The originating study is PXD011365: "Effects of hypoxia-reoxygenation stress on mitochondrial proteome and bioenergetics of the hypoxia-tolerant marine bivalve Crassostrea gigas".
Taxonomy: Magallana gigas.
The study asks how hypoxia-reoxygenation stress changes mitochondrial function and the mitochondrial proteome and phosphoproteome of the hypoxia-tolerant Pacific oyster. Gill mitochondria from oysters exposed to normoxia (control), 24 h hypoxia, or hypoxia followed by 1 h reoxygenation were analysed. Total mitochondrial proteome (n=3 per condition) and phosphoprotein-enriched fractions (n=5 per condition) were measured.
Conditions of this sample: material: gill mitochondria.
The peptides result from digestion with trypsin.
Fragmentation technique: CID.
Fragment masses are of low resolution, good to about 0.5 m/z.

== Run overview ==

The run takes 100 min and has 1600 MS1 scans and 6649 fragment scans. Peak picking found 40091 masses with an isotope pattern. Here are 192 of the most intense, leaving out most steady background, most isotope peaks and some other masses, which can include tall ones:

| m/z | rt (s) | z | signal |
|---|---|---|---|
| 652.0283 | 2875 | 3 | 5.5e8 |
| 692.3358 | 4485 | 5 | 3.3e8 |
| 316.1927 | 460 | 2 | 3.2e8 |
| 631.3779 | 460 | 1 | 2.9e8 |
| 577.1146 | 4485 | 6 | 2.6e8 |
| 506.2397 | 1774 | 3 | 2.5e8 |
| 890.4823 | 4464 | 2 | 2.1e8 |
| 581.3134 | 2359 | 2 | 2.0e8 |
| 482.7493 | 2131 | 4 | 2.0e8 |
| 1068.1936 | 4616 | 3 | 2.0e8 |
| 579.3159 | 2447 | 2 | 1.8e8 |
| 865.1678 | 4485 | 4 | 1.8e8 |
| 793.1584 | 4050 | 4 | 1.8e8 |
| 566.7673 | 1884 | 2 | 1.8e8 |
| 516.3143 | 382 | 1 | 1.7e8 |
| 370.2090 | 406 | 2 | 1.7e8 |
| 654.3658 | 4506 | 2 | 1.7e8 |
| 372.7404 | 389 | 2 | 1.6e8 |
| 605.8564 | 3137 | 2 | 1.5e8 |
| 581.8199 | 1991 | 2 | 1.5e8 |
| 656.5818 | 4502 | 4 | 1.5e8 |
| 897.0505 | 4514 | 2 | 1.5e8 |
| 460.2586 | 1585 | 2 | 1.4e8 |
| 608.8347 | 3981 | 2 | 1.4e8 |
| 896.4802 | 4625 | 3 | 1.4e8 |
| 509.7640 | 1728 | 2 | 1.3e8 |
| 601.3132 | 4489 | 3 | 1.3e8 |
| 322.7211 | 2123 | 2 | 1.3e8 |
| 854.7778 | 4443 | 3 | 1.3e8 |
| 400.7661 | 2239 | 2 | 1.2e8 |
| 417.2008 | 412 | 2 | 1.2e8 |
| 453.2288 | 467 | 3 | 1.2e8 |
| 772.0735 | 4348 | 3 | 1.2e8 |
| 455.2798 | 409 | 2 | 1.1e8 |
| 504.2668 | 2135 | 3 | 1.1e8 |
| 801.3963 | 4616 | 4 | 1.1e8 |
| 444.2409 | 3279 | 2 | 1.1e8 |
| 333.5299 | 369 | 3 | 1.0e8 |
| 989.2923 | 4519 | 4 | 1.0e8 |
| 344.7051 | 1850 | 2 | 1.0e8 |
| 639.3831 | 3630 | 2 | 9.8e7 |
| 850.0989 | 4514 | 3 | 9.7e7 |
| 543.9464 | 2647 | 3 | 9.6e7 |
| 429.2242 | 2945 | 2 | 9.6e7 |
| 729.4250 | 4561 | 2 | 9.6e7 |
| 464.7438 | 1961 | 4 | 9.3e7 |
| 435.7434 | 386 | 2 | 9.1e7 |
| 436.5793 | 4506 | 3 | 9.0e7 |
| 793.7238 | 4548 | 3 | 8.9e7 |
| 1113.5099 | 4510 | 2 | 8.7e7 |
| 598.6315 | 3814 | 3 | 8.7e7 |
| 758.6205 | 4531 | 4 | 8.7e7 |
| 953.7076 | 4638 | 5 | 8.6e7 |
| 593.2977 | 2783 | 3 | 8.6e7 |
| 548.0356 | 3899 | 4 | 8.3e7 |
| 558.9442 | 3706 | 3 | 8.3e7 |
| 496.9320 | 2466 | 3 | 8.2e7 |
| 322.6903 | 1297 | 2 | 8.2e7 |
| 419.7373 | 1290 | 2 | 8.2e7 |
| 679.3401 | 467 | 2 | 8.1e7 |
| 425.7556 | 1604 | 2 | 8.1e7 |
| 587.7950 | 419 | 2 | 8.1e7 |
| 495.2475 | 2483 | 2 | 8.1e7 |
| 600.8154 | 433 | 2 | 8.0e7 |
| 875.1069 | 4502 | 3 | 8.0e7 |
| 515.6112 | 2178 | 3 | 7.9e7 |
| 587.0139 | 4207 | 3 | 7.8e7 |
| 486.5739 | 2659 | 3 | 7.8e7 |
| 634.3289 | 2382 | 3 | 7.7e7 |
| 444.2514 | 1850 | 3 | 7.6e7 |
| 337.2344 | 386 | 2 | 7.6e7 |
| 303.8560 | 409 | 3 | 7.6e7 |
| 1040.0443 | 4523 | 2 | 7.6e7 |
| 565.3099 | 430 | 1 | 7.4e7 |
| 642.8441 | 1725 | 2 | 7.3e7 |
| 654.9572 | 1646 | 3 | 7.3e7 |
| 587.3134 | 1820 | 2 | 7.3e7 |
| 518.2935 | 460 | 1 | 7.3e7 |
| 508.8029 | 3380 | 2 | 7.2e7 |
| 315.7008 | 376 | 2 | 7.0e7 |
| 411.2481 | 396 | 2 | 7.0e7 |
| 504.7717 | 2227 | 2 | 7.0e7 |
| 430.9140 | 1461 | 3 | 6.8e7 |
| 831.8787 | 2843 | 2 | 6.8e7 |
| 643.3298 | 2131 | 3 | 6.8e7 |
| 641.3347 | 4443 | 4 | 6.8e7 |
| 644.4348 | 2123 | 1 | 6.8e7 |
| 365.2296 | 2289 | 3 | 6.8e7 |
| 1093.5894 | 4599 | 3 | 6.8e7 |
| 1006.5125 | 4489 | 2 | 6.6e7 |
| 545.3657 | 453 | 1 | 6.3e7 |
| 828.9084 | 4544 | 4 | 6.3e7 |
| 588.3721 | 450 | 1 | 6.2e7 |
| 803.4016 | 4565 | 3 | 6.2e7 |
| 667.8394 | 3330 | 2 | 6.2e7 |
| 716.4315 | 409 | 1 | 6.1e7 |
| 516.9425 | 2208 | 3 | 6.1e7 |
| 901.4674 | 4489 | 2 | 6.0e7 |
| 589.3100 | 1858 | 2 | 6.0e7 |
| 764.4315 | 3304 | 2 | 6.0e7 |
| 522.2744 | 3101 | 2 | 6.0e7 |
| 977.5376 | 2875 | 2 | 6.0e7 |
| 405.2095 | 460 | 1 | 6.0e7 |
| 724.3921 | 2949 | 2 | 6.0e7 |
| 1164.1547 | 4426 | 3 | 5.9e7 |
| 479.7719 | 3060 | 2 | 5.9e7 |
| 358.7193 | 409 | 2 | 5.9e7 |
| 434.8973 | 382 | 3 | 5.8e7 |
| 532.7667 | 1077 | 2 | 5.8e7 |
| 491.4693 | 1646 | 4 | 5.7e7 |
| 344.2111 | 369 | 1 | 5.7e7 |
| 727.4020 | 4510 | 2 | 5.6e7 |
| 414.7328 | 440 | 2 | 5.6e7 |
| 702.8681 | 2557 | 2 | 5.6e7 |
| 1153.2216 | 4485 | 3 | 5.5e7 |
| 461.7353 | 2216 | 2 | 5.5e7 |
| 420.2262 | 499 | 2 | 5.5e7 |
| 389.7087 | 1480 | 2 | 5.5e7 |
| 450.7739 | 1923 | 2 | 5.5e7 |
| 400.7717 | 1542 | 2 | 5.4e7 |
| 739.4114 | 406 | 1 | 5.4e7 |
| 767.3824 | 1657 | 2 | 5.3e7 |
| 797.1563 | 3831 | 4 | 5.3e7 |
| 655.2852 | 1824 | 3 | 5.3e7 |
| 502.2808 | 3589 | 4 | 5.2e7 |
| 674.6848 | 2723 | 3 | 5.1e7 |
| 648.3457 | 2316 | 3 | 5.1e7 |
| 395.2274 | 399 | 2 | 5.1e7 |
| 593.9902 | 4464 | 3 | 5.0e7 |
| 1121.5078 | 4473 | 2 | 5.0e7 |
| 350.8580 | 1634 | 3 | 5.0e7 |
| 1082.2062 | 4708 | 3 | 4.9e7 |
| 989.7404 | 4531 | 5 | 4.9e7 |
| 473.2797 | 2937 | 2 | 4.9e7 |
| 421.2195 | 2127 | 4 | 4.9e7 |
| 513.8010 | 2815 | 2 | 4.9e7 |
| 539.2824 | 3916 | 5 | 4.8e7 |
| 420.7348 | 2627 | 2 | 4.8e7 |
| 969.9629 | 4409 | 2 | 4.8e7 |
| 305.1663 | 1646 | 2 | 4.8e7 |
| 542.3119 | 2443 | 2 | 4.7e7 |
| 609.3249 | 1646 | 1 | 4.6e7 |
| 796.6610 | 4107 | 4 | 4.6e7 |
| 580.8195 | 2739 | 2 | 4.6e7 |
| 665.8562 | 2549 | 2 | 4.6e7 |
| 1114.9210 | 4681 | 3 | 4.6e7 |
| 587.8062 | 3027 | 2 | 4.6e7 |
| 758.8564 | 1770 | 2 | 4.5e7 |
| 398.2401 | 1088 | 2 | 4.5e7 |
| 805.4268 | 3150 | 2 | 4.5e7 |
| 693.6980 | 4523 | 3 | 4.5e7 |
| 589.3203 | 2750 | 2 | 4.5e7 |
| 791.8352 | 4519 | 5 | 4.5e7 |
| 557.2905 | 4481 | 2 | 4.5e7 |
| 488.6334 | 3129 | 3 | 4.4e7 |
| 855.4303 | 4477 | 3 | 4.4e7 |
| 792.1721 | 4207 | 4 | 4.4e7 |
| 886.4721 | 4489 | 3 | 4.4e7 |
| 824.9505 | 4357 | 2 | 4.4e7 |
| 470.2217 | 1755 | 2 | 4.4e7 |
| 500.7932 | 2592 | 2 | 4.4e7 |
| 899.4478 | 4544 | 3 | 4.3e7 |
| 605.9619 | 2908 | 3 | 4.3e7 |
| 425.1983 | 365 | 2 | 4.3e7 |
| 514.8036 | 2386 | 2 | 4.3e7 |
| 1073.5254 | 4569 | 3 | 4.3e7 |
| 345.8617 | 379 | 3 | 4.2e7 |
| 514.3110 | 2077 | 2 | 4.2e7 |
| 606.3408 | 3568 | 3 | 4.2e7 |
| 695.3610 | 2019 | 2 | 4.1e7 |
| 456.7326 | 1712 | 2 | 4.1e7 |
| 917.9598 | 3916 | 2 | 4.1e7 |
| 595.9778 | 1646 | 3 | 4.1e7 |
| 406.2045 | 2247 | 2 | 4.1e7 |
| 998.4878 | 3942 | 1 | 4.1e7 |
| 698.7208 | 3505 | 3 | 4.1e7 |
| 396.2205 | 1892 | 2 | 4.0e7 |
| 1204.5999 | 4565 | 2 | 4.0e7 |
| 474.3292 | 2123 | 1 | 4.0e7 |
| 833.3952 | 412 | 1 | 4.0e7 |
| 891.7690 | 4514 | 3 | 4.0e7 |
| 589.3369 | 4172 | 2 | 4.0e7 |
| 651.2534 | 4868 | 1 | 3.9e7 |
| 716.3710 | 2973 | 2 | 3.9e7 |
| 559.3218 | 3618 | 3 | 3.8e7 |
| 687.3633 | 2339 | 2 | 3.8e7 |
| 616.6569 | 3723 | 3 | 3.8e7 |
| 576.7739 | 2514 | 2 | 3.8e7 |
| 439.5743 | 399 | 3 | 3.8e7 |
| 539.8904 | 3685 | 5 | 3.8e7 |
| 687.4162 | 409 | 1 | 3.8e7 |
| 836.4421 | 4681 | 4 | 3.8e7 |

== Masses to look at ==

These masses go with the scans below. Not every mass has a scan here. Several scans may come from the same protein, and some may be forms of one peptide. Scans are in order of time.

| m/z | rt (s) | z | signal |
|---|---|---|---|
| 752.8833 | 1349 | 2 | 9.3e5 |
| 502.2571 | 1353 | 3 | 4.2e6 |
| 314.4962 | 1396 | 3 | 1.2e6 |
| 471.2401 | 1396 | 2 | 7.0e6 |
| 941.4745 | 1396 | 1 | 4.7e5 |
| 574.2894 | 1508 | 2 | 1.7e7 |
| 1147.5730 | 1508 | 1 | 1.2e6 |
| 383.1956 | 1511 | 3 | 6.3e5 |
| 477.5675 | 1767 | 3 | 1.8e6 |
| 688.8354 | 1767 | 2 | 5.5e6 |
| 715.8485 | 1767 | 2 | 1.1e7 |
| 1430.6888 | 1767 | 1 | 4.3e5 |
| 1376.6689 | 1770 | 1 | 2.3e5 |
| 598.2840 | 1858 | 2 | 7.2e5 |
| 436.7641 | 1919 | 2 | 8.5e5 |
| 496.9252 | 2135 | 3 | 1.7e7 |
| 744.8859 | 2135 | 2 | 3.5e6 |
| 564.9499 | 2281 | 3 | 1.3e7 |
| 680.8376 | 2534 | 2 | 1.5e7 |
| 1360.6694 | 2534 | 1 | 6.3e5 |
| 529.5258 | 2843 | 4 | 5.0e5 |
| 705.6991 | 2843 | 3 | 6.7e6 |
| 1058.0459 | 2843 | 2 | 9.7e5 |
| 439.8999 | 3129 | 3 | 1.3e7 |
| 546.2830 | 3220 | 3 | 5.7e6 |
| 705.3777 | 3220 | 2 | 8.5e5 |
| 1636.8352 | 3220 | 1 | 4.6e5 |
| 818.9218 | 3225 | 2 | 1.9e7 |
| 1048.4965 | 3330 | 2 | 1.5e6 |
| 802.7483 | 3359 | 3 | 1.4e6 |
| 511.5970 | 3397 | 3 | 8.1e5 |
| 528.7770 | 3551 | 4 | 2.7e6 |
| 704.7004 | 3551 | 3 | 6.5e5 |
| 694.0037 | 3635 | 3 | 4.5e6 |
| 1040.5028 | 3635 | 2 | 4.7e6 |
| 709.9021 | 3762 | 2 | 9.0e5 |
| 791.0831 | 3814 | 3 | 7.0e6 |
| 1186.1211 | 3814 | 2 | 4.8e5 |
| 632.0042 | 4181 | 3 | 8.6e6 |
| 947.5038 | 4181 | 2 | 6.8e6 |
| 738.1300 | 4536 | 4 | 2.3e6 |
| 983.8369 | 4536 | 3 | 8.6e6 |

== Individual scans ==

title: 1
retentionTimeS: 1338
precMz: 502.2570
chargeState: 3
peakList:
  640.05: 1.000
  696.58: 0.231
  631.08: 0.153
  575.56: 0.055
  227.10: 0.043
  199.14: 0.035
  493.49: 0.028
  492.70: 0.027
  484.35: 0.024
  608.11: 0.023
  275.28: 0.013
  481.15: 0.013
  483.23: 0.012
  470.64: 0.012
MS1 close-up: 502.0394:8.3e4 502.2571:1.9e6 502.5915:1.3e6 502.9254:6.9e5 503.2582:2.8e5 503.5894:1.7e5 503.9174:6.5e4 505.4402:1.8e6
Plausible peptides:
- ILEEM(ox)SGPEVEKK (fairly confident)
Peak assignments: 199.14 [a2+] | 227.10 [b2+] | 275.28 [y2+] | 492.70 [b9-H2O++] | 575.56 [y10++] | 631.08 [y11-H2O++] | 640.05 [y11++] | 696.58 [y12++]

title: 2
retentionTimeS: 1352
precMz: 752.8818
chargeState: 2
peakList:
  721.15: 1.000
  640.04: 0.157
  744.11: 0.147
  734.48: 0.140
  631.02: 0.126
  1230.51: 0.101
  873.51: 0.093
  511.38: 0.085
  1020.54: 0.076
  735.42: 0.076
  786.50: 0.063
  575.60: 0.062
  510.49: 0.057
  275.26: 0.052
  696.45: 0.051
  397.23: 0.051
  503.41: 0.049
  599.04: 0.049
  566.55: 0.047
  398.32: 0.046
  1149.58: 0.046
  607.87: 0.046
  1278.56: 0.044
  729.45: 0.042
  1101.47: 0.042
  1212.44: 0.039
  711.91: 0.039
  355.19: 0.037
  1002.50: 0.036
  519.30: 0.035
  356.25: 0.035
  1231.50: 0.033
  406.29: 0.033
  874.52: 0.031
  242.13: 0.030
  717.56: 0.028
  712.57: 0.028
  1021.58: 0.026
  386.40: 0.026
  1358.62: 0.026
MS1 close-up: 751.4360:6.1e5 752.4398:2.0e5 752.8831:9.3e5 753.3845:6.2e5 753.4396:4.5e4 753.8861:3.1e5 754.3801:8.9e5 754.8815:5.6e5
Same neutral mass as scan 1, at another charge and at about the same time. Shared peaks include scan 1's y2+, y11++ and y12++.
Plausible peptides:
- ILEEM(ox)SGPEVEKK (confident)
Peak assignments: 275.26 [y2+] | 386.40 [y3-H2O+] | 503.41 [y4+] | 631.02 [y11-H2O++] | 640.04 [y11++] | 696.45 [y12++] | 729.45 [y6+] | 744.11 [precursor-H2O++] | 786.50 [y7+] | 873.51 [y8+] | 874.52 [y8+ isotope] | 1020.54 [y9+] | 1021.58 [y9+ isotope] | 1101.47 [b10+] | 1149.58 [y10+] | 1230.51 [b11+] | 1231.50 [b11+ isotope] | 1278.56 [y11+] | 1358.62 [b12+]

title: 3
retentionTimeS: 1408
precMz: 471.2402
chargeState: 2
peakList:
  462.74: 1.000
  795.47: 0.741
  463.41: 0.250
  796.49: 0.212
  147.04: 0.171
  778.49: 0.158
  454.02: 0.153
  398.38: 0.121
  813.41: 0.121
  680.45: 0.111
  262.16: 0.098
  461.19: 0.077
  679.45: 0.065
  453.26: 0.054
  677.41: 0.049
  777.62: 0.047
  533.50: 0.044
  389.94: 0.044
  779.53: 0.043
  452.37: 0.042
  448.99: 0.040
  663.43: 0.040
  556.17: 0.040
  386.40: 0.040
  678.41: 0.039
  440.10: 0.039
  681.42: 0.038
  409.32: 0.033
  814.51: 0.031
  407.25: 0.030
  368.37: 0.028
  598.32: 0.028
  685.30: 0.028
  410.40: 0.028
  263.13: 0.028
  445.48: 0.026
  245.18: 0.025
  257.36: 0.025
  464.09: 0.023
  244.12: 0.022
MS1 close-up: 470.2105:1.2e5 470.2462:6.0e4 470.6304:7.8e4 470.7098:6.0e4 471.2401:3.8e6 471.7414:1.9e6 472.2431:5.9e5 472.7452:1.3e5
Plausible peptides:
- KKEFFDQ (confident)
Peak assignments: 147.04 [y1+] | 244.12 [y2-H2O+] | 245.18 [y2-NH3+] | 257.36 [b2+] | 262.16 [y2+] | 368.37 [b3-H2O+] | 386.40 [b3+] | 398.38 [b6++ or y6-H2O++] | 407.25 [y6++] | 409.32 [y3+] | 533.50 [b4+] | 556.17 [y4+] | 663.43 [b5-NH3+] | 680.45 [b5+] | 681.42 [b5+ isotope] | 685.30 [y5+] | 778.49 [b6-NH3+] | 779.53 [b6-NH3+ isotope] | 795.47 [b6+] | 796.49 [b6+ isotope] | 813.41 [y6+] | 814.51 [y6+ isotope]

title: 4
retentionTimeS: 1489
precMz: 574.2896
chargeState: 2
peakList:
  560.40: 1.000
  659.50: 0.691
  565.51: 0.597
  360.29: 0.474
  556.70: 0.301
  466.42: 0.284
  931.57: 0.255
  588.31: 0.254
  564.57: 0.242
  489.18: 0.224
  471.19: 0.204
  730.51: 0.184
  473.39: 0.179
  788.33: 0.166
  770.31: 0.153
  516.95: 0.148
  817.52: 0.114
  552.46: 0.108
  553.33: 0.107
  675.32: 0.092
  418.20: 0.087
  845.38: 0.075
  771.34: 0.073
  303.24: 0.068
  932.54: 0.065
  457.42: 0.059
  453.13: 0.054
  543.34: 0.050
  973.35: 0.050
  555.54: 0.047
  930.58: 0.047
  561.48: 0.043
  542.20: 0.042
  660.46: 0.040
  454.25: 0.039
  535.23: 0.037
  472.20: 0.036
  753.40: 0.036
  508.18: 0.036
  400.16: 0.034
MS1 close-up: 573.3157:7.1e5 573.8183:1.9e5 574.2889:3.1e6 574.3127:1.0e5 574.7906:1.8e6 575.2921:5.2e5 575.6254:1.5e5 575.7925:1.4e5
Plausible peptides:
- DTNSAVSLGQR (confident)
Peak assignments: 360.29 [y3+] | 400.16 [b4-H2O+] | 418.20 [b4+] | 466.42 [y9++] | 471.19 [b5-H2O+] | 473.39 [y4+] | 489.18 [b5+] | 516.95 [y10++] | 543.34 [y5-NH3+] | 560.40 [y5+] | 561.48 [y5+ isotope] | 565.51 [precursor-H2O++] | 588.31 [b6+] | 659.50 [y6+] | 660.46 [y6+ isotope] | 675.32 [b7+] | 730.51 [y7+] | 788.33 [b8+] | 817.52 [y8+] | 845.38 [b9+] | 931.57 [y9+] | 932.54 [y9+ isotope]

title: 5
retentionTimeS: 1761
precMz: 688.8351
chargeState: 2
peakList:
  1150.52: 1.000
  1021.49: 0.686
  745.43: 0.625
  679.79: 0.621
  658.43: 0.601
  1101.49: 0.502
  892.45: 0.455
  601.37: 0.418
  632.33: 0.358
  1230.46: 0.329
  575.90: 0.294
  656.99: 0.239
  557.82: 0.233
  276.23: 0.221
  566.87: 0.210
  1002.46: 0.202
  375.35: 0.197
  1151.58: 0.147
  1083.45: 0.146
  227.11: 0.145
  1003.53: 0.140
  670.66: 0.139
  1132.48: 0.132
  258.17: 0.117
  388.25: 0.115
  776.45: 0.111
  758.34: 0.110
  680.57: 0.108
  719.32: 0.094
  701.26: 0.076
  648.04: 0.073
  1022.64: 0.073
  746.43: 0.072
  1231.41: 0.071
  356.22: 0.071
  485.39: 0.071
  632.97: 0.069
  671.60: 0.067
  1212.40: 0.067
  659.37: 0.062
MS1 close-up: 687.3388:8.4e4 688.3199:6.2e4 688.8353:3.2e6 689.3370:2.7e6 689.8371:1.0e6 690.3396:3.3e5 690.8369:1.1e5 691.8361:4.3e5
Compared with scan 2, the neutral mass is about 128.09 Da lighter. Shared peaks include scan 2's b10+ and b11+. Shifted by that mass: that scan's y4+ to 375.35 (y3+ here), y6+ to 601.37 (y5+ here), y7+ to 658.43 (y6+ here), y8+ to 745.43 (y7+ here), y9+ to 892.45 (y8+ here).
Plausible peptides:
- ILEEM(ox)SGPEVEK (confident)
Peak assignments: 227.11 [b2+] | 258.17 [y2-H2O+] | 276.23 [y2+] | 356.22 [b3+] | 375.35 [y3+] | 485.39 [b4+] | 566.87 [y10-H2O++] | 575.90 [y10++] | 601.37 [y5+] | 632.33 [b5+] | 658.43 [y6+] | 659.37 [y6+ isotope] | 679.79 [precursor-H2O++] | 701.26 [b6-H2O+] | 719.32 [b6+] | 745.43 [y7+] | 746.43 [y7+ isotope] | 758.34 [b7-H2O+] | 776.45 [b7+] | 892.45 [y8+] | 1002.46 [b9+] | 1003.53 [b9+ isotope] | 1021.49 [y9+] | 1022.64 [y9+ isotope] | 1083.45 [b10-H2O+] | 1101.49 [b10+] | 1132.48 [y10-H2O+] | 1150.52 [y10+] | 1151.58 [y10+ isotope] | 1230.46 [b11+] | 1231.41 [b11+ isotope]

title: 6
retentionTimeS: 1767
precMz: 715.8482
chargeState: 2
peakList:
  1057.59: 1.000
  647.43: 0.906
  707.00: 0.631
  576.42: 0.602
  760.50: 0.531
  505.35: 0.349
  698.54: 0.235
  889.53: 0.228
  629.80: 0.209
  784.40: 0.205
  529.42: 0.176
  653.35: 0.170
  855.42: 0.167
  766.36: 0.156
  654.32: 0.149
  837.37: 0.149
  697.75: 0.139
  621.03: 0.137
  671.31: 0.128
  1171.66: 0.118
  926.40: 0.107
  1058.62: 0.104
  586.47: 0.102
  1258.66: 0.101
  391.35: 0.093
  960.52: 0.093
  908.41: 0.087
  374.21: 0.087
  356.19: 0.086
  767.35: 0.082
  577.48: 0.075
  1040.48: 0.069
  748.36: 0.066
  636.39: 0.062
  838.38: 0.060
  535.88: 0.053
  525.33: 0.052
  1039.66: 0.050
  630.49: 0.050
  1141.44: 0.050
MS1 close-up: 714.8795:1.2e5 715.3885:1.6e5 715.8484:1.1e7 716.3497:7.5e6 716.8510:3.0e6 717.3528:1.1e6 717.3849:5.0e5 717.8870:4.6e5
Plausible peptides:
- TASNPAEIAANTDR (confident)
Peak assignments: 356.19 [b4-H2O+] | 374.21 [b4+] | 391.35 [y3+] | 505.35 [y4+] | 525.33 [b6-NH3+] | 529.42 [y10++] | 576.42 [y5+] | 577.48 [y5+ isotope] | 586.47 [y11++] | 621.03 [y12-H2O++] | 629.80 [y12++] | 647.43 [y6+] | 653.35 [b7-H2O+] | 671.31 [b7+] | 707.00 [precursor-H2O++] | 760.50 [y7+] | 766.36 [b8-H2O+] | 767.35 [b8-H2O+ isotope] | 784.40 [b8+] | 855.42 [b9+] | 889.53 [y8+] | 926.40 [b10+] | 960.52 [y9+] | 1039.66 [y10-H2O+] | 1057.59 [y10+] | 1058.62 [y10+ isotope] | 1141.44 [b12+] | 1171.66 [y11+] | 1258.66 [y12+]

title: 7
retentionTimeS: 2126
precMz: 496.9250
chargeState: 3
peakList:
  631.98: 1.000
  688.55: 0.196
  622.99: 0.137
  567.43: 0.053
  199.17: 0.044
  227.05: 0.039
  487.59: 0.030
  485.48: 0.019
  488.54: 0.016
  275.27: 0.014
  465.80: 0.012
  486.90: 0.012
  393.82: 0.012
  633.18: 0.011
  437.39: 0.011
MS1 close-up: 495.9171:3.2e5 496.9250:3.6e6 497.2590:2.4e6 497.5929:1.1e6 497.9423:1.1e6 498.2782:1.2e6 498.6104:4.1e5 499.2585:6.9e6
Compared with scan 1, this peptide measures about 16.00 Da lighter. Recurring here: that scan's b2+. Moved by the same mass, divided by the ion's charge: scan 1's y10++ to 567.43, y11++ to 631.98, y12++ to 688.55.
Plausible peptides:
- ILEEMSGPEVEKK (confident)
Peak assignments: 199.17 [a2+] | 227.05 [b2+] | 567.43 [y10++] | 622.99 [y11-H2O++] | 631.98 [y11++] | 688.55 [y12++]

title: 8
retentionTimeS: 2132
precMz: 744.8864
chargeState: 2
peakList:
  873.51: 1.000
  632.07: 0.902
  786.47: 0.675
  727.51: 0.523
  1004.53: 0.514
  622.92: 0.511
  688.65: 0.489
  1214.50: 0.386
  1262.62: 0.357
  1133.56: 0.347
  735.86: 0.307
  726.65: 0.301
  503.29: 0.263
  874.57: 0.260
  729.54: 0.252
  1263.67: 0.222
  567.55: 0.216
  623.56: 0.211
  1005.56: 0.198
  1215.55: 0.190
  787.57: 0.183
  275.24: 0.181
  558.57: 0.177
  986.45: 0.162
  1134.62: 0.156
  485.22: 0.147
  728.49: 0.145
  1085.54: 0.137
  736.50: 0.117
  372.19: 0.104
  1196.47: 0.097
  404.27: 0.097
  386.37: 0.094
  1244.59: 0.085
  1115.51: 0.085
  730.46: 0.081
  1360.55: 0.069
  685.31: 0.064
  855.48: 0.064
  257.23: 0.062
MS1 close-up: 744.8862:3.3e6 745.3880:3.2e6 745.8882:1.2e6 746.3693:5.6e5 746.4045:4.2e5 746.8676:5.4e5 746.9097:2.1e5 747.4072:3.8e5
Same neutral mass as scan 7, at another charge and at about the same time. Recurring here: that scan's y10++, y11++ and y12++.
Plausible peptides:
- ILEEMSGPEVEKK (confident)
Peak assignments: 257.23 [y2-H2O+] | 275.24 [y2+] | 404.27 [y3+] | 485.22 [b4+] | 503.29 [y4+] | 567.55 [y10++] | 622.92 [y11-H2O++] | 632.07 [y11++] | 685.31 [b6-H2O+] | 688.65 [y12++] | 729.54 [y6+] | 730.46 [y6+ isotope] | 735.86 [precursor-H2O++] | 786.47 [y7+] | 787.57 [y7+ isotope] | 855.48 [y8-H2O+] | 873.51 [y8+] | 874.57 [y8+ isotope] | 986.45 [b9+] | 1004.53 [y9+] | 1005.56 [y9+ isotope] | 1085.54 [b10+] | 1115.51 [y10-H2O+] | 1133.56 [y10+] | 1134.62 [y10+ isotope] | 1214.50 [b11+] | 1215.55 [b11+ isotope] | 1244.59 [y11-H2O+] | 1262.62 [y11+] | 1263.67 [y11+ isotope]

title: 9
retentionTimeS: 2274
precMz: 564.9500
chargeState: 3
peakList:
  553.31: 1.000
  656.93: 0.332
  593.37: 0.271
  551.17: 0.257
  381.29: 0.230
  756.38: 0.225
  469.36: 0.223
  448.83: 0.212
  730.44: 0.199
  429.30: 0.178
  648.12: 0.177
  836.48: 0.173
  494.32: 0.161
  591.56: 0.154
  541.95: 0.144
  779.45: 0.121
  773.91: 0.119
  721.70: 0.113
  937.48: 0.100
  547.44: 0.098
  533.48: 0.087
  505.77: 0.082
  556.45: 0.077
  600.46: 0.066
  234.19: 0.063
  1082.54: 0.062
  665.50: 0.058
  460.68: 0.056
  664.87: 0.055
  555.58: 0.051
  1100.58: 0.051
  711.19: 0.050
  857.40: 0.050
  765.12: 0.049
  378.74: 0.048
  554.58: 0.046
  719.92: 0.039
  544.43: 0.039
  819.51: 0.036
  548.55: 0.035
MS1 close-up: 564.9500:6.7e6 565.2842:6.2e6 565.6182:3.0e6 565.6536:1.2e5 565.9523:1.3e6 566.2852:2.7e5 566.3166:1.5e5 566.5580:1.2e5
Plausible peptides:
- HVQEVYTGNNGIFSK (confident)
Peak assignments: 234.19 [y2+] | 378.74 [b6++] | 381.29 [y3+] | 429.30 [b7++] | 448.83 [b8-H2O++] | 469.36 [y9++] | 494.32 [y4+ or b4+] | 505.77 [b9-H2O++] | 541.95 [y10-H2O++] | 551.17 [y10++ or y5+] | 591.56 [b11-H2O++ or y11-H2O++] | 593.37 [b5+] | 648.12 [b12-H2O++] | 656.93 [b12++] | 664.87 [y12++] | 665.50 [y6+] | 719.92 [y13-H2O++] | 730.44 [b13++] | 756.38 [b6+] | 765.12 [b14-H2O++] | 773.91 [b14++] | 779.45 [y7+] | 819.51 [y8-NH3+] | 836.48 [y8+] | 857.40 [b7+] | 937.48 [y9+] | 1082.54 [y10-H2O+] | 1100.58 [y10+]

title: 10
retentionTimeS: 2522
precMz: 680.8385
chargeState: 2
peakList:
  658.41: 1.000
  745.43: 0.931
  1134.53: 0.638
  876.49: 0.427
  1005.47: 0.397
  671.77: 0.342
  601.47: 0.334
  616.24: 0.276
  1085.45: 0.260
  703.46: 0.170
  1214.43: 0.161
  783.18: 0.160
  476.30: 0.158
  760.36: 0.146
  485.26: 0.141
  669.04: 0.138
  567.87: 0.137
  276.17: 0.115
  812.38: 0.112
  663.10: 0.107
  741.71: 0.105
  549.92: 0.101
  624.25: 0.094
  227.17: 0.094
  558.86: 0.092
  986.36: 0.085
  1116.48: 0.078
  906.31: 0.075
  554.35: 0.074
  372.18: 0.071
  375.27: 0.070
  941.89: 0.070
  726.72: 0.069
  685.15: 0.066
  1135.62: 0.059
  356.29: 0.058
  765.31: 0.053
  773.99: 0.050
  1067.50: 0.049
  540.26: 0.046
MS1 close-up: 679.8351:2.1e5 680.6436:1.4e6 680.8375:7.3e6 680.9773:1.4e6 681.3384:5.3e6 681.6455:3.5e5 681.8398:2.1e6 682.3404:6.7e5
Against scan 5, this peptide measures about 15.99 Da lighter. The peaks in common include scan 5's b2+, b3+, b4+, y2+, y3+, y5+, y6+ and y7+. Moved by the same mass: scan 5's b5+ to 616.24, b6+ to 703.46, b7+ to 760.36, b9+ to 986.36, b10+ to 1085.45.
Plausible peptides:
- ILEEMSGPEVEK (confident)
Peak assignments: 227.17 [b2+] | 276.17 [y2+] | 356.29 [b3+] | 375.27 [y3+] | 485.26 [b4+] | 558.86 [y10-H2O++] | 567.87 [y10++] | 601.47 [y5+] | 616.24 [b5+] | 624.25 [y11++] | 658.41 [y6+] | 671.77 [precursor-H2O++] | 685.15 [b6-H2O+] | 703.46 [b6+] | 745.43 [y7+] | 760.36 [b7+] | 876.49 [y8+] | 986.36 [b9+] | 1005.47 [y9+] | 1067.50 [b10-H2O+] | 1085.45 [b10+] | 1116.48 [y10-H2O+] | 1134.53 [y10+] | 1135.62 [y10+ isotope] | 1214.43 [b11+]

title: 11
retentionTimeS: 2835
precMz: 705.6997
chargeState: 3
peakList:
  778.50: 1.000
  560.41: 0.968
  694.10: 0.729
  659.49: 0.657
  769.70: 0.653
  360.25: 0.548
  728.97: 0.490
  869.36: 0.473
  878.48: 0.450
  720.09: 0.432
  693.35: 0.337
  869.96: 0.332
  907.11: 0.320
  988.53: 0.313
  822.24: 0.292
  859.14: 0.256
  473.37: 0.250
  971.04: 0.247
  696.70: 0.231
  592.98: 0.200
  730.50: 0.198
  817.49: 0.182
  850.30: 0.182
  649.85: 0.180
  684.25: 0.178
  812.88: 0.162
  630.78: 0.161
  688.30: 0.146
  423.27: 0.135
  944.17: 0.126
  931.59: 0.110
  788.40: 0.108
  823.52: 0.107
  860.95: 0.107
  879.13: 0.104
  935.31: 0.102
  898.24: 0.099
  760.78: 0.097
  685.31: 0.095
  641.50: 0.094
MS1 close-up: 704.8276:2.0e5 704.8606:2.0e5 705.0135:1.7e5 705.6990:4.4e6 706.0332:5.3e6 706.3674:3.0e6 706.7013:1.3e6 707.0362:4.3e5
Compared with scan 4, the neutral mass is about 967.51 Da heavier. Shared peaks include that scan's y3+, y4+, y5+, y6+, y7+, y8+ and y9+.
Plausible peptides:
- DLGLANNAAKDTNSAVSLGQR (confident)
Peak assignments: 360.25 [y3+] | 473.37 [y4+] | 560.41 [y5+] | 592.98 [b12++] | 641.50 [y6-H2O+ or b13-NH3++] | 649.85 [b13++] | 659.49 [y6+] | 693.35 [b14++] | 720.09 [b15-H2O++] | 728.97 [b15++] | 730.50 [y7+] | 778.50 [b16++] | 817.49 [y8+] | 822.24 [b17++] | 823.52 [y16++ or b9-NH3+] | 859.14 [y17++] | 878.48 [b18++] | 898.24 [b19-H2O++] | 907.11 [b19++] | 931.59 [y9+] | 944.17 [y19++] | 971.04 [b20++]

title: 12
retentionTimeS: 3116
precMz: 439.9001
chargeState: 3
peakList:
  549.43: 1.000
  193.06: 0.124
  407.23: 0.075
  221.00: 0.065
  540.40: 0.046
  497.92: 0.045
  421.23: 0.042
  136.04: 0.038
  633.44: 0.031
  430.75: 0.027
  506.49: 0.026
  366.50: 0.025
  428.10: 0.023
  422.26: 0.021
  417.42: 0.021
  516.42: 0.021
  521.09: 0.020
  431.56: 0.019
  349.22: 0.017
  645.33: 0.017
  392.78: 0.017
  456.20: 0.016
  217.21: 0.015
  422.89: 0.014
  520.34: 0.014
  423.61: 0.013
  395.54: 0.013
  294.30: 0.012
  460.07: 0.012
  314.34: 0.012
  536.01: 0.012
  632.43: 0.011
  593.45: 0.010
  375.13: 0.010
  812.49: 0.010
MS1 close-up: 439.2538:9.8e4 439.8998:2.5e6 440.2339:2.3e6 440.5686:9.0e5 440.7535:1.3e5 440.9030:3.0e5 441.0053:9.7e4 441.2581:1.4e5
Plausible peptides:
- GYGGKDFSVIFK (confident)
Peak assignments: 136.04 [imm. Y] | 193.06 [a2+] | 221.00 [b2+] | 407.23 [y3+] | 428.10 [y7++] | 506.49 [y4+] | 540.40 [y10-H2O++] | 549.43 [y10++]

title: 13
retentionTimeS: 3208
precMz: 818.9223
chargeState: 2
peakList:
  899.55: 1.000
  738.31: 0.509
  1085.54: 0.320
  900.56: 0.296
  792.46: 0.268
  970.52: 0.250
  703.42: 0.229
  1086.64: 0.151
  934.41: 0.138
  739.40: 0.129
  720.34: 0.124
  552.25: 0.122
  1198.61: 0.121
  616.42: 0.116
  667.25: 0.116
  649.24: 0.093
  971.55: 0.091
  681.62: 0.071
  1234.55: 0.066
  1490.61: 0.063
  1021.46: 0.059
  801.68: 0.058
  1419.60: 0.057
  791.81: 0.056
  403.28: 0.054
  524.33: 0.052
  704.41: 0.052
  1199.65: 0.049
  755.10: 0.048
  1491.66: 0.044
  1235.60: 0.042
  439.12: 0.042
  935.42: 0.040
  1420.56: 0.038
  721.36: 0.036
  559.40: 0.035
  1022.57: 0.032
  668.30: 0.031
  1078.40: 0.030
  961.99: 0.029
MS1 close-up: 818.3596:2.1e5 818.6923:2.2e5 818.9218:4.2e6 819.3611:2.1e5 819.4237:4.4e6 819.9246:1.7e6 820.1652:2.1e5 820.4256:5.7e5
Plausible peptides:
- GAFYLDAPVSGGVNAAK (confident)
Peak assignments: 403.28 [y4+] | 439.12 [b4+] | 524.33 [a5+] | 552.25 [b5+] | 559.40 [y6+] | 616.42 [y7+] | 649.24 [b6-H2O+] | 667.25 [b6+] | 668.30 [b6+ isotope] | 681.62 [y14++] | 703.42 [y8+] | 704.41 [y8+ isotope] | 720.34 [b7-H2O+] | 721.36 [b7-H2O+ isotope] | 738.31 [b7+] | 739.40 [b7+ isotope] | 755.10 [y15++] | 899.55 [y10+] | 900.56 [y10+ isotope] | 934.41 [b9+] | 935.42 [b9+ isotope] | 970.52 [y11+] | 971.55 [y11+ isotope] | 1021.46 [b10+] | 1022.57 [b10+ isotope] | 1078.40 [b11+] | 1085.54 [y12+] | 1086.64 [y12+ isotope] | 1198.61 [y13+] | 1199.65 [y13+ isotope] | 1234.55 [b13+] | 1235.60 [b13+ isotope] | 1419.60 [b15+] | 1420.56 [b15+ isotope] | 1490.61 [b16+]

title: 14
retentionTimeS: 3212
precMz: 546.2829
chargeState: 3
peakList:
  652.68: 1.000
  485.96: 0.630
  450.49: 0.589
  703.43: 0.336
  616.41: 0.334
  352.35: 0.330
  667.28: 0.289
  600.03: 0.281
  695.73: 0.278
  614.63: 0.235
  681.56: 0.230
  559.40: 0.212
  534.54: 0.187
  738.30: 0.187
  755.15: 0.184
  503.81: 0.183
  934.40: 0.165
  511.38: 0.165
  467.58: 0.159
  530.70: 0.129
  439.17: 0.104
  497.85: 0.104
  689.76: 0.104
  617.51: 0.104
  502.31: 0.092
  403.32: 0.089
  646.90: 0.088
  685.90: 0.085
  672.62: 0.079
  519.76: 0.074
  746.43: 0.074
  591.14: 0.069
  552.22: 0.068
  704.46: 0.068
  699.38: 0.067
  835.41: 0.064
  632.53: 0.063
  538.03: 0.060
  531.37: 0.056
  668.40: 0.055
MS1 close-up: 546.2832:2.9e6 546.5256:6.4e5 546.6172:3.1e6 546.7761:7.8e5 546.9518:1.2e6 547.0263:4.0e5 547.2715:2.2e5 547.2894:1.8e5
Same neutral mass as scan 13, in a different charge state and at about the same time. Recurring here: that scan's b7+, b9+, y4+, y6+, y7+, y8+, y14++ and y15++.
Plausible peptides:
- GAFYLDAPVSGGVNAAK (confident)
Peak assignments: 352.35 [y8++] | 403.32 [y4+] | 439.17 [b4+] | 450.49 [y10++] | 467.58 [b9++] | 485.96 [y11++] | 502.31 [y5+] | 511.38 [b10++] | 552.22 [b5+] | 559.40 [y6+] | 600.03 [y13++] | 616.41 [y7+] | 617.51 [y7+ isotope] | 667.28 [b6+] | 668.40 [b6+ isotope] | 681.56 [y14++] | 703.43 [y8+] | 704.46 [y8+ isotope] | 738.30 [b7+] | 755.15 [y15++] | 835.41 [b8+] | 934.40 [b9+]

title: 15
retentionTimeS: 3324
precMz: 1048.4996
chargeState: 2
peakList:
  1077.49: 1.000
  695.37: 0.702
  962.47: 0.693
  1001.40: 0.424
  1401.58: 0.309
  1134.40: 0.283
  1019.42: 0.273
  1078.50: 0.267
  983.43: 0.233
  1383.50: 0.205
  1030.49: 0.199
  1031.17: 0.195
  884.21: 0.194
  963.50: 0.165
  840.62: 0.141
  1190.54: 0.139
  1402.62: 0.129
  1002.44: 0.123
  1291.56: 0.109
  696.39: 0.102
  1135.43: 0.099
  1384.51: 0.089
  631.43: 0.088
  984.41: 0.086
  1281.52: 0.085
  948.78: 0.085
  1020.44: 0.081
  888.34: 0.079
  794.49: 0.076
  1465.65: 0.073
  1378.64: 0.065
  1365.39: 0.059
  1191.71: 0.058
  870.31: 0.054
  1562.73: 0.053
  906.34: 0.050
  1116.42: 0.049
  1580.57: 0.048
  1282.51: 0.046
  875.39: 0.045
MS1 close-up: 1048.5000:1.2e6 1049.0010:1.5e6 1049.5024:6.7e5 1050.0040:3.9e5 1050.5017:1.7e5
Plausible peptides:
- GTIMLDSSTIDPAVSQDM(ox)AK (confident)
Peak assignments: 631.43 [b6+] | 695.37 [y6+] | 696.39 [y6+ isotope] | 794.49 [y7+] | 888.34 [b9-H2O+] | 906.34 [b9+] | 962.47 [y9+] | 963.50 [y9+ isotope] | 1001.40 [b10-H2O+] | 1002.44 [b10-H2O+ isotope] | 1019.42 [b10+] | 1020.44 [b10+ isotope] | 1077.49 [y10+] | 1078.50 [y10+ isotope] | 1116.42 [b11-H2O+] | 1134.40 [b11+] | 1135.43 [b11+ isotope] | 1190.54 [y11+] | 1191.71 [y11+ isotope] | 1291.56 [y12+] | 1378.64 [y13+] | 1383.50 [b14-H2O+] | 1384.51 [b14-H2O+ isotope] | 1401.58 [b14+] | 1402.62 [b14+ isotope] | 1465.65 [y14+] | 1562.73 [y15-H2O+] | 1580.57 [y15+]

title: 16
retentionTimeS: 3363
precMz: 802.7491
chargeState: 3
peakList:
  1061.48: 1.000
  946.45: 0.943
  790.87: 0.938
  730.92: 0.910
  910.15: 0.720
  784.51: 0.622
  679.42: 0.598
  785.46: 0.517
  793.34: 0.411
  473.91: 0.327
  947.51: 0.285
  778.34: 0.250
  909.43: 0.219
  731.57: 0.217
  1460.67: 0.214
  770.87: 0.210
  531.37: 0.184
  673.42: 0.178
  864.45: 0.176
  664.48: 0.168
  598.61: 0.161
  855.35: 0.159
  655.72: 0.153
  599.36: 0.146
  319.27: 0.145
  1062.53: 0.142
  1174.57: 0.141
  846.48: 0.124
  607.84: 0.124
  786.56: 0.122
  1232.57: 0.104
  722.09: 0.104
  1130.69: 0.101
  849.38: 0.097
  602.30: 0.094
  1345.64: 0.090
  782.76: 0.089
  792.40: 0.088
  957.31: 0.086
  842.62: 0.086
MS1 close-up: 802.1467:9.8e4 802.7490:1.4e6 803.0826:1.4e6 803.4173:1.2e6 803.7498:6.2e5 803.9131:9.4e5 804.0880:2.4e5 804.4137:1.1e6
Plausible peptides:
- VVKGTIMLDSSTIDPAVSQDMAK (fairly confident)
Peak assignments: 473.91 [y9++] | 531.37 [y10++] | 598.61 [b6+] | 607.84 [b12-H2O++] | 664.48 [b13-H2O++] | 679.42 [y6+] | 722.09 [b14-H2O++] | 730.92 [b14++] | 770.87 [b15-NH3++ or b15-H2O++] | 778.34 [y7+] | 782.76 [y15++] | 842.62 [b8+] | 849.38 [y8+] | 855.35 [b17-H2O++] | 864.45 [b17++] | 946.45 [y9+] | 947.51 [y9+ isotope] | 957.31 [b9+] | 1061.48 [y10+] | 1062.53 [y10+ isotope] | 1130.69 [b22++] | 1174.57 [y11+] | 1232.57 [b12+] | 1345.64 [b13+] | 1460.67 [b14+]

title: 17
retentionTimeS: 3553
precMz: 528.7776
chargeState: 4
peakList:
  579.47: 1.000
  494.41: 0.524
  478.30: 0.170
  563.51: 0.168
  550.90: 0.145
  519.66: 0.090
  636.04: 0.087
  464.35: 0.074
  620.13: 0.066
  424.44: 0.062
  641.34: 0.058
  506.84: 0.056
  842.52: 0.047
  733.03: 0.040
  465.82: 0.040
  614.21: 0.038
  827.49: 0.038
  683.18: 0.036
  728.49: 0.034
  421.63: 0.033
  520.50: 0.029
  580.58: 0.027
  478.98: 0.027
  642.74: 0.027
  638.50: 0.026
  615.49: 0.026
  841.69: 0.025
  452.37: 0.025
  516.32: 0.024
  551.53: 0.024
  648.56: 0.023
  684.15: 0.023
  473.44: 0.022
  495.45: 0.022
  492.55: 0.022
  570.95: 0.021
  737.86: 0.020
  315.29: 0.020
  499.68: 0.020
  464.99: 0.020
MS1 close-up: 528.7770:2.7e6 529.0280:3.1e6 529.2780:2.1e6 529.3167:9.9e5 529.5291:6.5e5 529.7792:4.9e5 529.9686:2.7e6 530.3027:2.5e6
Plausible peptides:
- GEKPLIGFIGLGNMGNHMAR (confident)
Peak assignments: 315.29 [b3+] | 478.30 [b9++] | 494.41 [y9++] | 506.84 [b10++] | 550.90 [y10++] | 563.51 [b11++] | 579.47 [y11++] | 636.04 [y12++] | 638.50 [b6+] | 737.86 [y14++] | 842.52 [b8+]

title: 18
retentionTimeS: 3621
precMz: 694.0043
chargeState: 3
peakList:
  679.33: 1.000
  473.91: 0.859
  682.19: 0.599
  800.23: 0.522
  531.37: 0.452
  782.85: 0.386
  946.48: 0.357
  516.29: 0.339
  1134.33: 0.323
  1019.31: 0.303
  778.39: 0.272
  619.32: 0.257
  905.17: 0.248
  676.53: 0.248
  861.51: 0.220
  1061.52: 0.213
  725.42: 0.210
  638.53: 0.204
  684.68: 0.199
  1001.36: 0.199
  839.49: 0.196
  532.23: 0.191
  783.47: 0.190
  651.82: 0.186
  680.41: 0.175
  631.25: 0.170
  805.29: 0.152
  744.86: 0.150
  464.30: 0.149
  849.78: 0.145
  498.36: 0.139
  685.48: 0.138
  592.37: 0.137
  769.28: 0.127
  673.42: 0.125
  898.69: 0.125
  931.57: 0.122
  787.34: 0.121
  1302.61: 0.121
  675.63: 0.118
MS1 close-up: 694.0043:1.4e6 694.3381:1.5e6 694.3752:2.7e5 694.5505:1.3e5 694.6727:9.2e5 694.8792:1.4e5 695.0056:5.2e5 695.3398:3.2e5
Against scan 15, the neutral mass is about 15.99 Da lighter. Recurring here: scan 15's b6+. Moved by the same mass: that scan's y6+ to 679.33, y7+ to 778.39, y9+ to 946.48, y10+ to 1061.52.
Plausible peptides:
- GTIMLDSSTIDPAVSQDMAK (confident)
Peak assignments: 464.30 [y4+] | 473.91 [y9++] | 498.36 [b5-H2O+] | 516.29 [b5+] | 531.37 [y10++] | 592.37 [y5+] | 631.25 [b6+] | 638.53 [y12++] | 651.82 [b13++] | 679.33 [y6+] | 680.41 [y6+ isotope] | 682.19 [y13++] | 725.42 [y14++] | 744.86 [b15++] | 778.39 [y7+] | 782.85 [y15++] | 787.34 [b8-H2O+] | 800.23 [b16-H2O++] | 805.29 [b8+] | 839.49 [y16++] | 905.17 [y17++] | 946.48 [y9+] | 1061.52 [y10+] | 1302.61 [b13+]

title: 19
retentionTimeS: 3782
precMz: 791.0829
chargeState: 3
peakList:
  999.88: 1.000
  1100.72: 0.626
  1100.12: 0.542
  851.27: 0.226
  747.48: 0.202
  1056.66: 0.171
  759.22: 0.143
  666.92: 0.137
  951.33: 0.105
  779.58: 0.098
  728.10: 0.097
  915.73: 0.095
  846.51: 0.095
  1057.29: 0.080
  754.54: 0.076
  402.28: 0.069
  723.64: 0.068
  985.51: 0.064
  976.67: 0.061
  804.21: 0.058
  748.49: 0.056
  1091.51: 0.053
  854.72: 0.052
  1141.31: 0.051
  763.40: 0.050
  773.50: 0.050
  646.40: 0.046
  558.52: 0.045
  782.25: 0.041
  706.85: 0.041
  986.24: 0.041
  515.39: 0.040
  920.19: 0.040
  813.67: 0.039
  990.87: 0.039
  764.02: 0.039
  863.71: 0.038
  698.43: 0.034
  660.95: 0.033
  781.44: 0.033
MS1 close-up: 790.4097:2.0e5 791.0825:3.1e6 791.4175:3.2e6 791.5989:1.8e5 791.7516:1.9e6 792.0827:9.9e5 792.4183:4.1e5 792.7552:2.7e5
Relative to scan 6, this peptide measures about 940.55 Da heavier. Shifted by that mass, divided by the ion's charge: scan 6's y10++ to 999.88 (y19++ here), y11++ to 1056.66 (y20++ here), y12++ to 1100.12 (y21++ here).
Plausible peptides:
- TASNPAEIAANTDRIVTMLPASK (confident)
Peak assignments: 402.28 [y4+] | 515.39 [y5+] | 558.52 [y10++] | 646.40 [y6+] | 706.85 [b14++] | 723.64 [y13++] | 728.10 [y21-H2O+++ or y21-NH3+++] | 747.48 [y7+] | 748.49 [y7+ isotope] | 759.22 [y14++] | 763.40 [b15++] | 846.51 [y8+] | 851.27 [y16++] | 863.71 [b17++] | 915.73 [y17++] | 951.33 [y18++] | 985.51 [b19++] | 999.88 [y19++] | 1056.66 [y20++] | 1100.12 [y21++]

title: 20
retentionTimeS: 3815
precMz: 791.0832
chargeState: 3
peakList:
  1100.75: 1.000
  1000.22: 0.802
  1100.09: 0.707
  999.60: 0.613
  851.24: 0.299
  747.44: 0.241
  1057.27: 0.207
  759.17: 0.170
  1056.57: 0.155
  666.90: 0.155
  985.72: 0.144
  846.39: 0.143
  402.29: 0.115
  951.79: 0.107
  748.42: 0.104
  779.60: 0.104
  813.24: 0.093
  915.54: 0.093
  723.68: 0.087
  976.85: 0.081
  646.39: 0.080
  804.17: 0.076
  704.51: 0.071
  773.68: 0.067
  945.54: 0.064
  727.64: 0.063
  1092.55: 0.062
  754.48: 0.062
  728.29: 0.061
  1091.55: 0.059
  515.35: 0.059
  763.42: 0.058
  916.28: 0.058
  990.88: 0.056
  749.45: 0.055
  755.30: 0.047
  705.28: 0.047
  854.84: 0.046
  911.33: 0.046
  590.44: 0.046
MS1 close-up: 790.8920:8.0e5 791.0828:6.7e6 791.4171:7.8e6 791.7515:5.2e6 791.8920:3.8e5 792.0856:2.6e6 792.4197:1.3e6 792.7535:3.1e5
The same precursor as scan 19. Recurring here: scan 19's y8+, y13++, y14++, y16++, y17++, y19++, y20++ and y21++.
Plausible peptides:
- TASNPAEIAANTDRIVTMLPASK (confident)
Peak assignments: 402.29 [y4+] | 515.35 [y5+] | 646.39 [y6+] | 723.68 [y13++] | 747.44 [y7+] | 748.42 [y7+ isotope] | 754.48 [b15-H2O++] | 759.17 [y14++] | 763.42 [b15++] | 813.24 [b16++] | 846.39 [y8+] | 851.24 [y16++] | 915.54 [y17++] | 985.72 [b19++] | 999.60 [y19++] | 1056.57 [y20++] | 1100.09 [y21++]

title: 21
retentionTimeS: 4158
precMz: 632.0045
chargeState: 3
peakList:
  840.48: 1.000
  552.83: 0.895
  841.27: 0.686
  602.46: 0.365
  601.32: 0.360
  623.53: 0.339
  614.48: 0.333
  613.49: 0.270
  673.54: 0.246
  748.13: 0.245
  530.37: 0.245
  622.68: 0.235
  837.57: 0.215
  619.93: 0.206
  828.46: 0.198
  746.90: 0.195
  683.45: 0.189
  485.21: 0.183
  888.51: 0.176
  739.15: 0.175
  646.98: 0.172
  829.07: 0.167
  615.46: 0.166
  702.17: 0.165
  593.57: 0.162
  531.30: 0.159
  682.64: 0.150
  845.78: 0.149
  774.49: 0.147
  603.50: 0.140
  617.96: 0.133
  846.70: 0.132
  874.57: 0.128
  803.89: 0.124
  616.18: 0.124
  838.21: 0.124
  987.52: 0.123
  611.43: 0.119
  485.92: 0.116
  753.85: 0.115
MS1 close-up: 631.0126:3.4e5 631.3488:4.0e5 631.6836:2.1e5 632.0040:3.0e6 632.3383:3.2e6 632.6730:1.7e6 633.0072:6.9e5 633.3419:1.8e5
Plausible peptides:
- GYPVLVYDVNTAAVDGLK (confident)
Peak assignments: 530.37 [b5+] | 602.46 [y6+] | 603.50 [y6+ isotope] | 611.43 [b11++ or b6-H2O+] | 646.98 [b12++] | 673.54 [y7+] | 682.64 [b13++] | 774.49 [y8+] | 837.57 [y16++] | 874.57 [b17++] | 888.51 [y9+] | 987.52 [y10+]

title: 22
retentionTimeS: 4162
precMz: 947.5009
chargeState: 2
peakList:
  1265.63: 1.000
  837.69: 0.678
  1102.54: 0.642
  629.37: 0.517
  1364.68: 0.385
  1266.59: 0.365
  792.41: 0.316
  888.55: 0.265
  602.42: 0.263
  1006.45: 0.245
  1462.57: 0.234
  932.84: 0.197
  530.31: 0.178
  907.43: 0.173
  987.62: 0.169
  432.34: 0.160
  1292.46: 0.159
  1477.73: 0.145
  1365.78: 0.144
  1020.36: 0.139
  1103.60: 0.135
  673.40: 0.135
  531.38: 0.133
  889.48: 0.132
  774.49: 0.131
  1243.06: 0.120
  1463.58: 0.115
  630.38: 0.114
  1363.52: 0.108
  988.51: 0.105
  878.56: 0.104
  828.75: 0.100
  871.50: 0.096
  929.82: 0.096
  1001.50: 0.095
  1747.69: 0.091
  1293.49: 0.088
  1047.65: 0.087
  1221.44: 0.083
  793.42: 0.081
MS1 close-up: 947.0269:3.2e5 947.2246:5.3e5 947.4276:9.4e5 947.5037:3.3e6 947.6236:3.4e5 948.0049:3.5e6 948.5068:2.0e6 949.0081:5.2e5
The same neutral mass as scan 21, in a different charge state and at about the same time. The peaks in common include scan 21's b5+, y6+, y7+, y9+, y10+ and y16++.
Plausible peptides:
- GYPVLVYDVNTAAVDGLK (confident)
Peak assignments: 432.34 [y4+] | 530.31 [b5+] | 602.42 [y6+] | 629.37 [b6+] | 630.38 [b6+ isotope] | 673.40 [y7+] | 774.49 [y8+ or b7-H2O+] | 792.41 [b7+] | 793.42 [b7+ isotope] | 837.69 [y16++] | 871.50 [y9-NH3+] | 888.55 [y9+] | 907.43 [b8+] | 987.62 [y10+] | 1006.45 [b9+] | 1102.54 [y11+] | 1221.44 [b11+] | 1265.63 [y12+] | 1266.59 [y12+ isotope] | 1292.46 [b12+] | 1293.49 [b12+ isotope] | 1363.52 [b13+] | 1364.68 [y13+] | 1365.78 [y13+ isotope] | 1462.57 [b14+] | 1463.58 [b14+ isotope] | 1477.73 [y14+] | 1747.69 [b17+]

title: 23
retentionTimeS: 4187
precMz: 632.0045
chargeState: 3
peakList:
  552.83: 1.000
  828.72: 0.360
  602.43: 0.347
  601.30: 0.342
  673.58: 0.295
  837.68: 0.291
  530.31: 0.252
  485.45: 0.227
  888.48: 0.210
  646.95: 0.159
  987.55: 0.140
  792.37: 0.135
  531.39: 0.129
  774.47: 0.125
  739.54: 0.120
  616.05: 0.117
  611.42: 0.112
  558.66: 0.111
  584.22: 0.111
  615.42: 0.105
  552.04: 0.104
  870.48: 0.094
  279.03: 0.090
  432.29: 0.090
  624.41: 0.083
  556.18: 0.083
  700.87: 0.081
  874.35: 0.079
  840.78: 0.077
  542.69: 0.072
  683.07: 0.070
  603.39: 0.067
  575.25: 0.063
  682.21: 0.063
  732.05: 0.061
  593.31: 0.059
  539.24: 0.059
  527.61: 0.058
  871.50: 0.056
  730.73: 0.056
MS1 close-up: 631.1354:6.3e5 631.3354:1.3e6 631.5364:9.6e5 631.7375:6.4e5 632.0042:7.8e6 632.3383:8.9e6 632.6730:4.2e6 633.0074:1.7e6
The same precursor as scan 21 and at about the same time. Recurring here: that scan's b5+, b12++, b17++, y6+, y8+, y9+, y10+ and y16++.
Plausible peptides:
- GYPVLVYDVNTAAVDGLK (confident)
Peak assignments: 432.29 [y4+] | 485.45 [y10-H2O++] | 530.31 [b5+] | 531.39 [y5+] | 552.04 [y11++ or b10-H2O++] | 602.43 [y6+] | 603.39 [y6+ isotope] | 611.42 [b6-H2O+ or b11++] | 624.41 [y12-H2O++] | 646.95 [b12++] | 673.58 [b13-H2O++ or y7+] | 683.07 [y13++] | 732.05 [b14++] | 739.54 [y14++] | 774.47 [y8+] | 792.37 [b7+] | 828.72 [y16-H2O++] | 837.68 [y16++] | 870.48 [y9-H2O+] | 874.35 [b17++] | 888.48 [y9+] | 987.55 [y10+]

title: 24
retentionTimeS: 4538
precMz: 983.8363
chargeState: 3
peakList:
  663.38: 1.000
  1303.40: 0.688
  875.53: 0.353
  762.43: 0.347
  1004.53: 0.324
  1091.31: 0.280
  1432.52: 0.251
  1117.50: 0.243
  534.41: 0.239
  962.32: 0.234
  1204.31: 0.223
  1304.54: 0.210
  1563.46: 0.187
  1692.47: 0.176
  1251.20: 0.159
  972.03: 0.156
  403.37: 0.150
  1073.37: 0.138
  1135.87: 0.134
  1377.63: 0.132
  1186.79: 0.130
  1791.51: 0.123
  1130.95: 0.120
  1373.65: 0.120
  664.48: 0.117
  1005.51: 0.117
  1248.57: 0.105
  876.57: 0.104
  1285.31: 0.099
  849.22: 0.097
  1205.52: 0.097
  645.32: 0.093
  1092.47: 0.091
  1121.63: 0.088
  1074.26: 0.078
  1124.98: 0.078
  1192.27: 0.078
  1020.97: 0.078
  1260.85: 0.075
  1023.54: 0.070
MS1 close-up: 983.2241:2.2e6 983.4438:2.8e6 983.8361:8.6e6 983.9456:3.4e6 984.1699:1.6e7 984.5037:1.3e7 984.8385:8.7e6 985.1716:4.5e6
Plausible peptides:
- QALLTFMVGGPDSKFPEAQEILQNMGK (fairly confident)
Peak assignments: 403.37 [b7++] | 1023.54 [y19++] | 1073.37 [y20++] | 1121.63 [b21-H2O++] | 1130.95 [b21++] | 1251.20 [b23++] | 1260.85 [y11+] | 1373.65 [b25++]

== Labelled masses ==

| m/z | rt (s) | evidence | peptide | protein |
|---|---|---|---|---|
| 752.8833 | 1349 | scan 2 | ILEEM(ox)SGPEVEKK | 3-hydroxyisobutyrate dehydrogenase (A0A8W8NEE1) |
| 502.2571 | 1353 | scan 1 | ILEEM(ox)SGPEVEKK | 3-hydroxyisobutyrate dehydrogenase (A0A8W8NEE1) |
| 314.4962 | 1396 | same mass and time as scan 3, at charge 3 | KKEFFDQ | 3-hydroxyisobutyrate dehydrogenase (A0A8W8NEE1) |
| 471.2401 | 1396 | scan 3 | KKEFFDQ | 3-hydroxyisobutyrate dehydrogenase (A0A8W8NEE1) |
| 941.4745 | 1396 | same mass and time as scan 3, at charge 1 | KKEFFDQ | 3-hydroxyisobutyrate dehydrogenase (A0A8W8NEE1) |
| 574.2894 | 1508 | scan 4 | DTNSAVSLGQR | 3-hydroxyisobutyrate dehydrogenase (A0A8W8NEE1) |
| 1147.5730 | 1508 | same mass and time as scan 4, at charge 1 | DTNSAVSLGQR | 3-hydroxyisobutyrate dehydrogenase (A0A8W8NEE1) |
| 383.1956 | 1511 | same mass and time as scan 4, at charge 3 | DTNSAVSLGQR | 3-hydroxyisobutyrate dehydrogenase (A0A8W8NEE1) |
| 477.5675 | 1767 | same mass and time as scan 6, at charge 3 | TASNPAEIAANTDR | 3-hydroxyisobutyrate dehydrogenase (A0A8W8NEE1) |
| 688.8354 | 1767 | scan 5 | ILEEM(ox)SGPEVEK | 3-hydroxyisobutyrate dehydrogenase (A0A8W8NEE1) |
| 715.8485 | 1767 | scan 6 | TASNPAEIAANTDR | 3-hydroxyisobutyrate dehydrogenase (A0A8W8NEE1) |
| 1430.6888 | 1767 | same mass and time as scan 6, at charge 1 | TASNPAEIAANTDR | 3-hydroxyisobutyrate dehydrogenase (A0A8W8NEE1) |
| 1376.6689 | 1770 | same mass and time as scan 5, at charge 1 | ILEEM(ox)SGPEVEK | 3-hydroxyisobutyrate dehydrogenase (A0A8W8NEE1) |
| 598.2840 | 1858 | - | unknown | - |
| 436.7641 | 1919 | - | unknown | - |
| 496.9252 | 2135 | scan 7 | ILEEMSGPEVEKK | 3-hydroxyisobutyrate dehydrogenase (A0A8W8NEE1) |
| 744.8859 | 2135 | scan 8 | ILEEMSGPEVEKK | 3-hydroxyisobutyrate dehydrogenase (A0A8W8NEE1) |
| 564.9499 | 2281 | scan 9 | HVQEVYTGNNGIFSK | 3-hydroxyisobutyrate dehydrogenase (A0A8W8NEE1) |
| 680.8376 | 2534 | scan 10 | ILEEMSGPEVEK | 3-hydroxyisobutyrate dehydrogenase (A0A8W8NEE1) |
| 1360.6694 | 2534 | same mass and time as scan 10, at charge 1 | ILEEMSGPEVEK | 3-hydroxyisobutyrate dehydrogenase (A0A8W8NEE1) |
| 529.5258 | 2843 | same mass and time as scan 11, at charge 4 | DLGLANNAAKDTNSAVSLGQR | 3-hydroxyisobutyrate dehydrogenase (A0A8W8NEE1) |
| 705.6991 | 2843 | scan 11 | DLGLANNAAKDTNSAVSLGQR | 3-hydroxyisobutyrate dehydrogenase (A0A8W8NEE1) |
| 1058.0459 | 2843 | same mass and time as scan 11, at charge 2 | DLGLANNAAKDTNSAVSLGQR | 3-hydroxyisobutyrate dehydrogenase (A0A8W8NEE1) |
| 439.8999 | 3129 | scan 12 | GYGGKDFSVIFK | 3-hydroxyisobutyrate dehydrogenase (A0A8W8NEE1) |
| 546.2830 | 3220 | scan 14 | GAFYLDAPVSGGVNAAK | 3-hydroxyisobutyrate dehydrogenase (A0A8W8NEE1) |
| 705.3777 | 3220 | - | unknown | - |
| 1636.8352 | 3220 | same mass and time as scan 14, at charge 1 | GAFYLDAPVSGGVNAAK | 3-hydroxyisobutyrate dehydrogenase (A0A8W8NEE1) |
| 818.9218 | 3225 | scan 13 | GAFYLDAPVSGGVNAAK | 3-hydroxyisobutyrate dehydrogenase (A0A8W8NEE1) |
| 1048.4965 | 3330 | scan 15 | GTIMLDSSTIDPAVSQDM(ox)AK | 3-hydroxyisobutyrate dehydrogenase (A0A8W8NEE1) |
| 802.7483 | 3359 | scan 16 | VVKGTIMLDSSTIDPAVSQDMAK | 3-hydroxyisobutyrate dehydrogenase (A0A8W8NEE1) |
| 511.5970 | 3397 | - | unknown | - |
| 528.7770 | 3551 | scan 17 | GEKPLIGFIGLGNMGNHMAR | 3-hydroxyisobutyrate dehydrogenase (A0A8W8NEE1) |
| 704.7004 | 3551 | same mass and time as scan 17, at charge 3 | GEKPLIGFIGLGNMGNHMAR | 3-hydroxyisobutyrate dehydrogenase (A0A8W8NEE1) |
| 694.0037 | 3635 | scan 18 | GTIMLDSSTIDPAVSQDMAK | 3-hydroxyisobutyrate dehydrogenase (A0A8W8NEE1) |
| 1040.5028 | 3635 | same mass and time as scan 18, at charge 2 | GTIMLDSSTIDPAVSQDMAK | 3-hydroxyisobutyrate dehydrogenase (A0A8W8NEE1) |
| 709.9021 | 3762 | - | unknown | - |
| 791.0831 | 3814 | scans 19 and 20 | TASNPAEIAANTDRIVTMLPASK | 3-hydroxyisobutyrate dehydrogenase (A0A8W8NEE1) |
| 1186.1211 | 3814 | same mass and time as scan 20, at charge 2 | TASNPAEIAANTDRIVTMLPASK | 3-hydroxyisobutyrate dehydrogenase (A0A8W8NEE1) |
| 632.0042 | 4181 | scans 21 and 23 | GYPVLVYDVNTAAVDGLK | 3-hydroxyisobutyrate dehydrogenase (A0A8W8NEE1) |
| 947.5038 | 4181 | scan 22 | GYPVLVYDVNTAAVDGLK | 3-hydroxyisobutyrate dehydrogenase (A0A8W8NEE1) |
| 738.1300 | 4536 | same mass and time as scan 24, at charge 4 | QALLTFMVGGPDSKFPEAQEILQNMGK | 3-hydroxyisobutyrate dehydrogenase (A0A8W8NEE1) |
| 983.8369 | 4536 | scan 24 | QALLTFMVGGPDSKFPEAQEILQNMGK | 3-hydroxyisobutyrate dehydrogenase (A0A8W8NEE1) |

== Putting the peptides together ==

- Scans 1, 2, 3, 4, 5, 6, 7, 8, 9, 10, 11, 12, 13, 14, 15, 16, 17, 18, 19, 20, 21, 22, 23 and 24: 15 peptides of 3-hydroxyisobutyrate dehydrogenase (A0A8W8NEE1, Magallana gigas). These scans cover residues 40-59, 65-82, 88-148, 154-197, 288-308 and 320-351 of its 351 residues.